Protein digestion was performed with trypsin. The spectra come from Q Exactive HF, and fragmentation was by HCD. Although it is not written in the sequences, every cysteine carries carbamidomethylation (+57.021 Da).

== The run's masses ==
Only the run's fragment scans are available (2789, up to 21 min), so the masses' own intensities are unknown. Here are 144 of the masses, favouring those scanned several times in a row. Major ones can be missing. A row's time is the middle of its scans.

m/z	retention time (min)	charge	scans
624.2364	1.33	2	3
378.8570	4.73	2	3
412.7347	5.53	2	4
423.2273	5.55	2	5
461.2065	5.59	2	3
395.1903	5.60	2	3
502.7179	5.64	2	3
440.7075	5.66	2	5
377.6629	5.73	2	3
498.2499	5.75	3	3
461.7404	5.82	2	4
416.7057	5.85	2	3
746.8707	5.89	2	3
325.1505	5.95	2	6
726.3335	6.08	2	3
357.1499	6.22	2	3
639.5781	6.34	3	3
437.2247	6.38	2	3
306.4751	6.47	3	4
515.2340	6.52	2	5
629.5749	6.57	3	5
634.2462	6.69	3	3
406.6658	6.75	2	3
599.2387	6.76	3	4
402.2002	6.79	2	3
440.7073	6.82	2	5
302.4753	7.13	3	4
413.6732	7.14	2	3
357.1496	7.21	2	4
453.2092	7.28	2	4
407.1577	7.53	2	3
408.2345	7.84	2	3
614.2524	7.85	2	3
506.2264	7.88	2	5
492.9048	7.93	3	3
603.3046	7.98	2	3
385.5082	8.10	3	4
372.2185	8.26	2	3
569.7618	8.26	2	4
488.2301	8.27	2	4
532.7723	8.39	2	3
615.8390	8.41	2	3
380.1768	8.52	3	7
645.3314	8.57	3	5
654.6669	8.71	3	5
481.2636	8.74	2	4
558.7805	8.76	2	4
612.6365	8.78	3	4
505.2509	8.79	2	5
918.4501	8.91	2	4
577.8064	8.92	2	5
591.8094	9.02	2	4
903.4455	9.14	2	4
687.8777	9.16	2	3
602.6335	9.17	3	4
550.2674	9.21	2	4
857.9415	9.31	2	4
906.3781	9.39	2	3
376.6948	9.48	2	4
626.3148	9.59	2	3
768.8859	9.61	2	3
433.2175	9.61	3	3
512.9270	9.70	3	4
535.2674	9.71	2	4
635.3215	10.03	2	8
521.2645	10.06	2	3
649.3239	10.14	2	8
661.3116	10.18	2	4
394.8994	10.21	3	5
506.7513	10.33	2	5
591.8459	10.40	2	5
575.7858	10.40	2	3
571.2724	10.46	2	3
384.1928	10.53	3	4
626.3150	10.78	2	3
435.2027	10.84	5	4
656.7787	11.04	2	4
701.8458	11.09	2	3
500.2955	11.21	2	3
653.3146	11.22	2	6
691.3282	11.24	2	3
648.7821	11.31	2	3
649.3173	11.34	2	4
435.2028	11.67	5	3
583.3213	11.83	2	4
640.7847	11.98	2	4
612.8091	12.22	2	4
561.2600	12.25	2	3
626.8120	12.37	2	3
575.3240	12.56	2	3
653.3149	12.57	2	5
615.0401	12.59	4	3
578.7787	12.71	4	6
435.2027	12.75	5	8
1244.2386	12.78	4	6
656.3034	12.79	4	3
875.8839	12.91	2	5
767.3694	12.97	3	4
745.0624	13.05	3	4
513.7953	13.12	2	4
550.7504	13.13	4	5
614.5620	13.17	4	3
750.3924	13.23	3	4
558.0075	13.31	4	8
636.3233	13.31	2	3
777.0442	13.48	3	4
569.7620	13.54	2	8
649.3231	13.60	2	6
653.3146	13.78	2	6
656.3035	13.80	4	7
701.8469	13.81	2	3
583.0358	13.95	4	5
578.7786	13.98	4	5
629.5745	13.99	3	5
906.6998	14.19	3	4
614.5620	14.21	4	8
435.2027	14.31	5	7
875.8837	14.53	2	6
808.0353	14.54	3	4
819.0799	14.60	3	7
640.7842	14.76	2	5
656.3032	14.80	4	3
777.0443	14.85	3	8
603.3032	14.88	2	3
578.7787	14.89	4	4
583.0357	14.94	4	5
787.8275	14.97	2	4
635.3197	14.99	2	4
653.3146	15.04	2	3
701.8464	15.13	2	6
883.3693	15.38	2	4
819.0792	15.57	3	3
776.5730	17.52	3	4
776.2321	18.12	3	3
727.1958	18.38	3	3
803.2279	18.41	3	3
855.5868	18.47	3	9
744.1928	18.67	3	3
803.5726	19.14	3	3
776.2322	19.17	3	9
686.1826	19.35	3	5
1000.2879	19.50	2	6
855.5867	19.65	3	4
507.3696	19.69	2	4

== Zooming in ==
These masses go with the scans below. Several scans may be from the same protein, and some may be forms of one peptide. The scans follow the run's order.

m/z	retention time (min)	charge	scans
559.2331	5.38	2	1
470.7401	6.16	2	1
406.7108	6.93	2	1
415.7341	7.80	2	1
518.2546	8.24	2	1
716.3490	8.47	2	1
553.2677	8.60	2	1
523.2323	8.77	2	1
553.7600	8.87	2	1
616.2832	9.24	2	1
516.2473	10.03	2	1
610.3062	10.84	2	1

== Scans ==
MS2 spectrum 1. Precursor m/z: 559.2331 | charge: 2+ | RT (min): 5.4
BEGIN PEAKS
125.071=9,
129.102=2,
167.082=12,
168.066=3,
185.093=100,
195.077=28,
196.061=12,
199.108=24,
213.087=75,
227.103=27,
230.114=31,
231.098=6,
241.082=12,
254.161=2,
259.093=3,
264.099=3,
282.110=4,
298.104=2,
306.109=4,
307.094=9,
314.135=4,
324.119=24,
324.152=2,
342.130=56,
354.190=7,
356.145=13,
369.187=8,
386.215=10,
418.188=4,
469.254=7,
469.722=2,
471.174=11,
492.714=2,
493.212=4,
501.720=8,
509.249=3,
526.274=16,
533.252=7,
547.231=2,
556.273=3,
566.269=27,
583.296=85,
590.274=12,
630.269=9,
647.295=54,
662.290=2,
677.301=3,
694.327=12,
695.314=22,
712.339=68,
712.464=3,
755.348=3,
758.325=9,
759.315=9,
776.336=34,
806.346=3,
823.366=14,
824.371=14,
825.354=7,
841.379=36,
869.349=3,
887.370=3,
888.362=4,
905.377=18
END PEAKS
Fragment matches:
230.114,y2 +PN
386.215,y3 +R
533.252,y4 +M(ox)
590.274,y5 +G
647.295,y6 +G
324.152,y6++
776.336,y7 +E
905.377,y8 +E
501.720,y9++ +P
213.087,b2 +DP
342.130,b3 +E
471.174,b4 +E
888.362,b8
493.212,b9++ +P
369.187,y3-NH3
469.254,y4-CH4SO
526.274,y5-CH4SO
583.296,y6-CH4SO
630.269,y6-NH3
712.339,y7-CH4SO
758.325,y7-H2O
759.315,y7-NH3
841.379,y8-CH4SO
887.370,y8-H2O
469.722,y9-CH4SO++
492.714,y9-H2O++
195.077,b2-H2O
324.119,b3-H2O
185.093,a2
314.135,a3
199.108,internal-PE-CO
227.103,internal-PE
231.098,internal-EE-CO
241.082,internal-EE-H2O
254.161,internal-RP
259.093,internal-EE
356.145,internal-PEE
418.188,internal-GGM(ox)R
Plausible peptides:
- DPEEGGM(ox)RPN - 0.99

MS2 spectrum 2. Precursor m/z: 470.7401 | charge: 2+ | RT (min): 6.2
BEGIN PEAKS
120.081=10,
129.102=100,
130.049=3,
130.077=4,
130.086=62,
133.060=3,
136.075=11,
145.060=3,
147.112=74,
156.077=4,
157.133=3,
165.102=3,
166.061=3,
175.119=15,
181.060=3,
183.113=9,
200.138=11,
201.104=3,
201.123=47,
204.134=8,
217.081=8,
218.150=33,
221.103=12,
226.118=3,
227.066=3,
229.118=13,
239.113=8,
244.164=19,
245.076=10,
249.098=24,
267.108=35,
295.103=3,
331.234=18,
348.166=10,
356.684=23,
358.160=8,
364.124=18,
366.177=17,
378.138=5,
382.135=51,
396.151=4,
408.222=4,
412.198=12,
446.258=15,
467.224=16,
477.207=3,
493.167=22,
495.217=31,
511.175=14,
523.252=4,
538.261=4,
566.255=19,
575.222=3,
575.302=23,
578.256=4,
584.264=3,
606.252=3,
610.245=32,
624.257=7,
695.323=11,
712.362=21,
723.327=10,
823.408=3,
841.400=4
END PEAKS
Fragment matches:
147.112,y1 +K
218.150,y2 +A
331.234,y3 +I
446.258,y4 +D
575.302,y5 +E
712.362,y6 +H
356.684,y6++
841.400,y7 +E
229.118,b2 +VE
366.177,b3 +H
495.217,b4 +E
610.245,b5 +D
723.327,b6 +I
129.102,y1-H2O
130.086,y1-NH3
200.138,y2-H2O
412.198,y7-H2O++
348.166,b3-H2O
477.207,b4-H2O
201.123,a2
467.224,a4
217.081,internal-ED-CO
227.066,internal-ED-H2O
239.113,internal-EH-CO
245.076,internal-ED
249.098,internal-EH-H2O
267.108,internal-EH
358.160,internal-EDI
364.124,internal-HED-H2O
378.138,internal-EHE-H2O
382.135,internal-HED
396.151,internal-EHE
511.175,internal-EHED
Plausible peptides:
- VEHEDIAK - 0.99

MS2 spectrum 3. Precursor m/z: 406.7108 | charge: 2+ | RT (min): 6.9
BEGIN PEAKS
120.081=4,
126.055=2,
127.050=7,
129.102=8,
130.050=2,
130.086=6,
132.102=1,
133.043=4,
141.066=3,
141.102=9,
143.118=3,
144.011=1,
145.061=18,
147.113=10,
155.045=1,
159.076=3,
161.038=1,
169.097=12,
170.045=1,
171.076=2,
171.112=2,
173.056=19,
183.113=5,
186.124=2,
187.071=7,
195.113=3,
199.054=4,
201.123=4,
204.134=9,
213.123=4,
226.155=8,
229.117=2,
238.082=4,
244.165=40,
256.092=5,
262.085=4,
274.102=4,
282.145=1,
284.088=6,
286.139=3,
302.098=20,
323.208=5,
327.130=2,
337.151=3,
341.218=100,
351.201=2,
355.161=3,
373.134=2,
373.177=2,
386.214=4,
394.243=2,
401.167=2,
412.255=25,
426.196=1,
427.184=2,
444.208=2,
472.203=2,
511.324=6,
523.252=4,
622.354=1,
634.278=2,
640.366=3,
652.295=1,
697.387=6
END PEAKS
Fragment matches:
147.113,y1 +K
244.165,y2 +P
341.218,y3 +P
412.255,y4 +A
511.324,y5 +V
640.366,y6 +E
697.387,y7 +G
173.056,b2 +N(deam)G
302.098,b3 +E
401.167,b4 +V
472.203,b5 +A
129.102,y1-H2O
130.086,y1-NH3
226.155,y2-H2O
323.208,y3-H2O
394.243,y4-H2O
622.354,y6-H2O
155.045,b2-H2O
284.088,b3-H2O
145.061,a2
274.102,a3
444.208,a5
141.102,internal-AP-CO
143.118,internal-VA-CO
159.076,internal-GE-CO
169.097,internal-AP
171.112,internal-VA
187.071,internal-GE
195.113,internal-PP
201.123,internal-EV-CO
229.117,internal-EV
286.139,internal-GEV
Plausible peptides:
- N(deam)GEVAPPK - 0.99

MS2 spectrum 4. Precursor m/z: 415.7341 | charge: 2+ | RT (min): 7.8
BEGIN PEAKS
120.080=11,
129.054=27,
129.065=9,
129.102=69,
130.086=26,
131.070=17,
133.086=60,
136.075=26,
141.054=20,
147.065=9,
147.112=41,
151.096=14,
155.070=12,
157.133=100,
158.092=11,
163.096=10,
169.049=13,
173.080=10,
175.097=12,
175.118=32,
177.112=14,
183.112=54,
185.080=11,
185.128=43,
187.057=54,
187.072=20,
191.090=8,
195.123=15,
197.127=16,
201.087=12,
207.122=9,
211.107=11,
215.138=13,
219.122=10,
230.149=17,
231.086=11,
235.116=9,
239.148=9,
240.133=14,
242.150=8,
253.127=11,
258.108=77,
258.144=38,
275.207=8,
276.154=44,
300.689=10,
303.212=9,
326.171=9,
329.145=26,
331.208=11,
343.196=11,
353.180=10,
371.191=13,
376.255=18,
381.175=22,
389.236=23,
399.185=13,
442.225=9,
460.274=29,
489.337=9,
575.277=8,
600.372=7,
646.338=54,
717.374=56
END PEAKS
Fragment matches:
147.112,y1 +K
276.154,y2 +E
389.236,y3 +L
460.274,y4 +A
646.338,y6 +GE
717.374,y7 +A
185.128,b2 +LA
242.150,b3 +G
371.191,b4 +E
442.225,b5 +A
129.102,y1-H2O
130.086,y1-NH3
258.144,y2-H2O
353.180,b4-H2O
157.133,a2
343.196,a4
258.108,internal-AGE
329.145,internal-AGEA
Plausible peptides:
- LAGEALEK - 0.99

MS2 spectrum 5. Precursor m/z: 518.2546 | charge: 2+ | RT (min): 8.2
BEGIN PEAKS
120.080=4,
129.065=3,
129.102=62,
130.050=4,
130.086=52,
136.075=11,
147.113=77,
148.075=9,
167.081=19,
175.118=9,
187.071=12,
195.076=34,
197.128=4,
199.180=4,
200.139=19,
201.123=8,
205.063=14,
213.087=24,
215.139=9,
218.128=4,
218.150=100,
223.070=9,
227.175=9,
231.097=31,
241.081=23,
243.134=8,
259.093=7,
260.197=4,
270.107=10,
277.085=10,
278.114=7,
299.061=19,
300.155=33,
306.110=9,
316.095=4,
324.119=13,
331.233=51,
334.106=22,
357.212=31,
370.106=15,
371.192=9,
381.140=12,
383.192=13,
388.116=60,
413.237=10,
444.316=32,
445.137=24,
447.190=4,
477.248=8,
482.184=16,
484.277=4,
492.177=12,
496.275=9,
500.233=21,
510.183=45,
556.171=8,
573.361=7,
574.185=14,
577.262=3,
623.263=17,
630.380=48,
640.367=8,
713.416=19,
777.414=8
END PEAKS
Fragment matches:
147.113,y1 +K
218.150,y2 +A
331.233,y3 +L
444.316,y4 +I
573.361,y5 +E
630.380,y6 +G
777.414,y7 +M(ox)
259.093,b2 +EE
129.102,y1-H2O
130.086,y1-NH3
200.139,y2-H2O
201.123,y2-NH3
713.416,y7-CH4SO
241.081,b2-H2O
388.116,b3-H2O
445.137,b4-H2O
574.185,b5-H2O
231.097,a2
187.071,internal-GE
199.180,internal-IL-CO
205.063,internal-M(ox)G
215.139,internal-EI-CO
227.175,internal-IL
243.134,internal-EI
277.085,internal-EM(ox)
300.155,internal-GEI
316.095,internal-EM(ox)G-H2O
334.106,internal-EM(ox)G
413.237,internal-GEIL
447.190,internal-M(ox)GEI
Plausible peptides:
- EEM(ox)GEILAK - 0.99

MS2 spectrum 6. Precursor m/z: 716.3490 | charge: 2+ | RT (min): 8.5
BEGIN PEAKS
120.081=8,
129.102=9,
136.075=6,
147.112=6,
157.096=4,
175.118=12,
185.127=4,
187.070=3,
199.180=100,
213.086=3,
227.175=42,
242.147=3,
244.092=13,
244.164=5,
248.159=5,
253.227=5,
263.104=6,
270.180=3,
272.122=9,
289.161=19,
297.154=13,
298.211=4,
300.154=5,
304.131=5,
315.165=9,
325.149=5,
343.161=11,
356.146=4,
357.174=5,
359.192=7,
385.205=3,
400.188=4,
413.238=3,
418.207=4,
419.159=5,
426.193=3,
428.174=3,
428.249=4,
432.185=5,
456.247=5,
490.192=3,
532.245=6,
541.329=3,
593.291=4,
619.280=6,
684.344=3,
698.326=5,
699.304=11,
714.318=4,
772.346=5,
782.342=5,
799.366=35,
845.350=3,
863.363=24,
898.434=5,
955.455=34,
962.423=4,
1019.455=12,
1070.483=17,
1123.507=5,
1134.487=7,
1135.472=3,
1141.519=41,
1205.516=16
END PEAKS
Fragment matches:
175.118,y1 +R
289.161,y2 +N
418.207,y3 +E
532.245,y4 +N
619.280,y5 +S
863.363,y7 +M(ox)P
432.185,y7++
962.423,y8 +V
1019.455,y9 +G
1134.487,y10 +D
1205.516,y11 +A
227.175,b2 +LI
298.211,b3 +A
413.238,b4 +D
400.188,y3-H2O
698.326,y6-H2O
699.304,y6-NH3
799.366,y7-CH4SO
845.350,y7-H2O
898.434,y8-CH4SO
955.455,y9-CH4SO
1070.483,y10-CH4SO
1141.519,y11-CH4SO
199.180,a2
684.344,p-CH4SO++
129.102,internal-GV-CO
157.096,internal-GV
185.127,internal-IA
187.070,internal-AD
244.092,internal-NE
272.122,internal-DGV
300.154,internal-IAD
304.131,internal-GVM(ox)
343.161,internal-ADGV
357.174,internal-IADG
419.159,internal-DGVM(ox)
428.174,internal-PSNE
Plausible peptides:
- LIADGVM(ox)PSNENR - 0.99

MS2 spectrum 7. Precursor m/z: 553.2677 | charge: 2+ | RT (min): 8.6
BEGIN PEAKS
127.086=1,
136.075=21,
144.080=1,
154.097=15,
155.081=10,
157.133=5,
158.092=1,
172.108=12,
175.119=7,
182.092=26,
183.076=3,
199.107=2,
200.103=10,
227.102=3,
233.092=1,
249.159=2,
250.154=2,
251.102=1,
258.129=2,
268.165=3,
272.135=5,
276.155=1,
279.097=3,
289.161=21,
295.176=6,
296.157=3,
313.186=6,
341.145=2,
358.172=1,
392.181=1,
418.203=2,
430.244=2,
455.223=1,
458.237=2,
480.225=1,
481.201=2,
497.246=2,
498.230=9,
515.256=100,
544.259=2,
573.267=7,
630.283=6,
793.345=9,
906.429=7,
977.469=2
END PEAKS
Fragment matches:
175.119,y1 +R
289.161,y2 +N
418.203,y3 +E
515.256,y4 +P
258.129,y4++
630.283,y5 +D
793.345,y6 +Y
906.429,y7 +I
977.469,y8 +A
200.103,b2 +QA
313.186,b3 +I
158.092,y1-NH3
272.135,y2-NH3
497.246,y4-H2O
498.230,y4-NH3
182.092,b2-H2O
183.076,b2-NH3
295.176,b3-H2O
296.157,b3-NH3
458.237,b4-H2O
573.267,b5-H2O
172.108,a2
544.259,p-H2O++
199.107,internal-PE-CO
227.102,internal-PE
251.102,internal-YD-CO
279.097,internal-YD
341.145,internal-PEN
392.181,internal-IYD
136.075,imm(Y)
Plausible peptides:
- QAIYDPENR - 0.99

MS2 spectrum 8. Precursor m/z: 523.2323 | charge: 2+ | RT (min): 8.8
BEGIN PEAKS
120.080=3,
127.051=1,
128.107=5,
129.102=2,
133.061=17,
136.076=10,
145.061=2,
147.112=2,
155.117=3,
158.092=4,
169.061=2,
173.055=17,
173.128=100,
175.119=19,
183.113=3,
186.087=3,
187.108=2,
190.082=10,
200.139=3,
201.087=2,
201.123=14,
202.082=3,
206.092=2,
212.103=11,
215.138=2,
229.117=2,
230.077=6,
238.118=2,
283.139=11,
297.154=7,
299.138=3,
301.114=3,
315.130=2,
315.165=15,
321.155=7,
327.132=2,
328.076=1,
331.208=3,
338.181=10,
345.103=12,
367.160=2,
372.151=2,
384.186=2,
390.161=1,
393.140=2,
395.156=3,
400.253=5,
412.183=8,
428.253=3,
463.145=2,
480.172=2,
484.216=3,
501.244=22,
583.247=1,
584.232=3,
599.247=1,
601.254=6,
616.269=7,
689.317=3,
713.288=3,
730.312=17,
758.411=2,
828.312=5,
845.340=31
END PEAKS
Fragment matches:
175.119,y1 +R
338.181,y2 +Y
501.244,y3 +Y
616.269,y4 +D
730.312,y5 +N
845.340,y6 +D
201.123,b2 +SL
158.092,y1-NH3
321.155,y2-NH3
484.216,y3-NH3
599.247,y4-NH3
713.288,y5-NH3
828.312,y6-NH3
183.113,b2-H2O
412.183,b4-H2O
173.128,a2
202.082,internal-DN-CO
229.117,internal-LD
230.077,internal-DN
299.138,internal-YY-CO
327.132,internal-YY
345.103,internal-DND
393.140,internal-NDY
136.076,imm(Y)
Plausible peptides:
- SLDNDYYR - 0.99

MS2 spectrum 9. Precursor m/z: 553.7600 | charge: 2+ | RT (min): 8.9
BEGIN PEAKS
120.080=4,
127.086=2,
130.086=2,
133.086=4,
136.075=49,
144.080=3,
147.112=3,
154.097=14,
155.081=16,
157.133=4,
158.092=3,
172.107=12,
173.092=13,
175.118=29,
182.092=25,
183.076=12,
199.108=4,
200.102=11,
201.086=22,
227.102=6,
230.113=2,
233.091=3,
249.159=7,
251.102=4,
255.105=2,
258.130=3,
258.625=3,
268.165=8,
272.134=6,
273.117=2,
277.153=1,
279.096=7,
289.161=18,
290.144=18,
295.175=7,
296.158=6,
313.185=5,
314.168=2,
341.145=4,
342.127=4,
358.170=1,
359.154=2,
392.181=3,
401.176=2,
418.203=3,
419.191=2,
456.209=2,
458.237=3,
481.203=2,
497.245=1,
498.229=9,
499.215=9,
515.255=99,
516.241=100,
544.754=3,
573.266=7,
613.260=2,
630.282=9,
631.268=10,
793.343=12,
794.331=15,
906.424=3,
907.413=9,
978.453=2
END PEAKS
Compared with scan 7, this peptide measures about 0.98 Da heavier. Recurring here: scan 7's b2, b3 and y1. Shifted by that mass, divided by the ion's charge: that scan's y2 to 290.144, y3 to 419.191, y4 to 516.241, y4++ to 258.625, y5 to 631.268.
Fragment matches:
175.118,y1 +R
290.144,y2 +N(deam)
419.191,y3 +E
516.241,y4 +P
258.625,y4++
631.268,y5 +D
794.331,y6 +Y
907.413,y7 +I
978.453,y8 +A
200.102,b2 +QA
313.185,b3 +I
158.092,y1-NH3
272.134,y2-H2O
273.117,y2-NH3
401.176,y3-H2O
498.229,y4-H2O
499.215,y4-NH3
613.260,y5-H2O
182.092,b2-H2O
183.076,b2-NH3
295.175,b3-H2O
296.158,b3-NH3
458.237,b4-H2O
573.266,b5-H2O
172.107,a2
544.754,p-H2O++
199.108,internal-PE-CO
227.102,internal-PE
249.159,internal-IY-CO
251.102,internal-YD-CO
277.153,internal-IY
279.096,internal-YD
342.127,internal-DPE
392.181,internal-IYD
136.075,imm(Y)
Plausible peptides:
- QAIYDPEN(deam)R - 0.90

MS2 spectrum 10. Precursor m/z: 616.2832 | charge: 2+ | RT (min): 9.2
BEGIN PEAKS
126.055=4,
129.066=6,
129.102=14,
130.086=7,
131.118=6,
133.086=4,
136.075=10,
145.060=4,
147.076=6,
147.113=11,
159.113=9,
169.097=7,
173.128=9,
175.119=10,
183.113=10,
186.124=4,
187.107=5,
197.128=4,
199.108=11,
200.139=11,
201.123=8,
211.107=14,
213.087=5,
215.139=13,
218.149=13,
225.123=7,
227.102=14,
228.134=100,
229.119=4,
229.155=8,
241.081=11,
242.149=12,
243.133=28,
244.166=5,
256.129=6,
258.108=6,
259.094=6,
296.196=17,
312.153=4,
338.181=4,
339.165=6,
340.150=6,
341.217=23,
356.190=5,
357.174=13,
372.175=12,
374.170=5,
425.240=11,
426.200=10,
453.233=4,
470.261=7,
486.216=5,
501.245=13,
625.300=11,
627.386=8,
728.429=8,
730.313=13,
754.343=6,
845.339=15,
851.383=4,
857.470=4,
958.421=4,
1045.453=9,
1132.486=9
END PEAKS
Against scan 8, the neutral mass is about 186.10 Da heavier. Shared peaks include scan 8's y1, y2, y3, y5 and y6.
Fragment matches:
175.119,y1 +R
338.181,y2 +Y
501.245,y3 +Y
730.313,y5 +ND
845.339,y6 +D
958.421,y7 +L
1045.453,y8 +S
1132.486,y9 +S
187.107,b2 +VS
169.097,b2-H2O
256.129,b3-H2O
159.113,a2
136.075,imm(Y)
Plausible peptides:
- VSSLDNDYYR - 0.99

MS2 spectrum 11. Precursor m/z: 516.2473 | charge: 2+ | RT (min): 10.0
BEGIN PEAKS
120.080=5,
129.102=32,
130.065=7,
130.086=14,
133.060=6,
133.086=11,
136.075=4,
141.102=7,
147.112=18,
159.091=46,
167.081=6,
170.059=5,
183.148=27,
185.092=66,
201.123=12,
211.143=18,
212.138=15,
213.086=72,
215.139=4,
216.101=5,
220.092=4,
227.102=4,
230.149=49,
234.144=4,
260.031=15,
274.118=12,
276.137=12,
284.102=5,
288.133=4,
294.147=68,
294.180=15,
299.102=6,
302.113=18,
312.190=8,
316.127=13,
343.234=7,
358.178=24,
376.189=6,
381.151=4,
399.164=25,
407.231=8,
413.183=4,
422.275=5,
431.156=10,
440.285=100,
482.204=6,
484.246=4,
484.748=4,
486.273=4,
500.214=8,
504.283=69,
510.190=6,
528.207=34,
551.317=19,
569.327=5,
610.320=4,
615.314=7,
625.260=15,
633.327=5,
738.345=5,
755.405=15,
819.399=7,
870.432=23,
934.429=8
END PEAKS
Fragment matches:
147.112,y1 +K
294.147,y2 +M(ox)
407.231,y3 +I
504.283,y4 +P
633.327,y5 +E
819.399,y6 +W
934.429,y7 +D
213.086,b2 +PD
399.164,b3 +W
528.207,b4 +E
625.260,b5 +P
738.345,b6 +I
129.102,y1-H2O
130.086,y1-NH3
230.149,y2-CH4SO
276.137,y2-H2O
343.234,y3-CH4SO
440.285,y4-CH4SO
486.273,y4-H2O
569.327,y5-CH4SO
615.314,y5-H2O
755.405,y6-CH4SO
870.432,y7-CH4SO
381.151,b3-H2O
185.092,a2
500.214,a4
484.246,p-CH4SO++
183.148,internal-PI-CO
211.143,internal-PI
227.102,internal-EP
274.118,internal-DW-CO
288.133,internal-WE-CO
302.113,internal-DW
316.127,internal-WE
358.178,internal-PIM(ox)
413.183,internal-WEP
431.156,internal-DWE
159.091,imm(W)
484.748,p-CH4SO++ iso1
Plausible peptides:
- PDWEPIM(ox)K - 0.99

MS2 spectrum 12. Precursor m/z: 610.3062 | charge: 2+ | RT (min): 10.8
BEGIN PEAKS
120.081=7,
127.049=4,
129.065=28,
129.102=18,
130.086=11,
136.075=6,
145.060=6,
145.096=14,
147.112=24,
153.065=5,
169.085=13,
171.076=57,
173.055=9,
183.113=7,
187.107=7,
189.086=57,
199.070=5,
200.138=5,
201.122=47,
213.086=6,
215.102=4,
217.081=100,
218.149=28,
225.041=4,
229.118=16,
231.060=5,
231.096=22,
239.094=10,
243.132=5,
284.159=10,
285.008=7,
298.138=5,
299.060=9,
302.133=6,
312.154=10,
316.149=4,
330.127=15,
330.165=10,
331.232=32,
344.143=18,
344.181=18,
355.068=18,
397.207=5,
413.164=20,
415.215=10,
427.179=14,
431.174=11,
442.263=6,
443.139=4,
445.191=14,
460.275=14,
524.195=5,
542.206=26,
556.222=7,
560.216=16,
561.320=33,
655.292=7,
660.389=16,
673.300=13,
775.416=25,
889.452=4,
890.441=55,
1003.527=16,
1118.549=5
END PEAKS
Fragment matches:
147.112,y1 +K
218.149,y2 +A
331.232,y3 +L
460.275,y4 +Q(deam)
561.320,y5 +T
660.389,y6 +V
775.416,y7 +D
890.441,y8 +D
1003.527,y9 +I
1118.549,y10 +D
217.081,b2 +TD
330.165,b3 +I
445.191,b4 +D
560.216,b5 +D
129.102,y1-H2O
130.086,y1-NH3
200.138,y2-H2O
201.122,y2-NH3
442.263,y4-H2O
199.070,b2-H2O
312.154,b3-H2O
427.179,b4-H2O
542.206,b5-H2O
189.086,a2
187.107,internal-DV-CO
213.086,internal-TQ(deam)-H2O
215.102,internal-DV
229.118,internal-DI
231.060,internal-DD
231.096,internal-TQ(deam)
243.132,internal-Q(deam)L
298.138,internal-DVT-H2O
316.149,internal-DVT
330.127,internal-DDV
344.143,internal-DID
344.181,internal-TQ(deam)L
415.215,internal-TQ(deam)LA
431.174,internal-DDVT
Plausible peptides:
- TDIDDVTQ(deam)LAK - 0.99

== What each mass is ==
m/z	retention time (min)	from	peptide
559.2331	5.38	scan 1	DPEEGGM(ox)RPN
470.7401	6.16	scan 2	VEHEDIAK
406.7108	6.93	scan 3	N(deam)GEVAPPK
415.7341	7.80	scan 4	LAGEALEK
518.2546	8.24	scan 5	EEM(ox)GEILAK
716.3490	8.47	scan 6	LIADGVM(ox)PSNENR
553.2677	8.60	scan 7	QAIYDPENR
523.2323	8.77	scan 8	SLDNDYYR
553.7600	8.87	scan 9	QAIYDPEN(deam)R
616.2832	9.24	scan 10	VSSLDNDYYR
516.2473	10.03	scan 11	PDWEPIM(ox)K
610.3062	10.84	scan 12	TDIDDVTQ(deam)LAK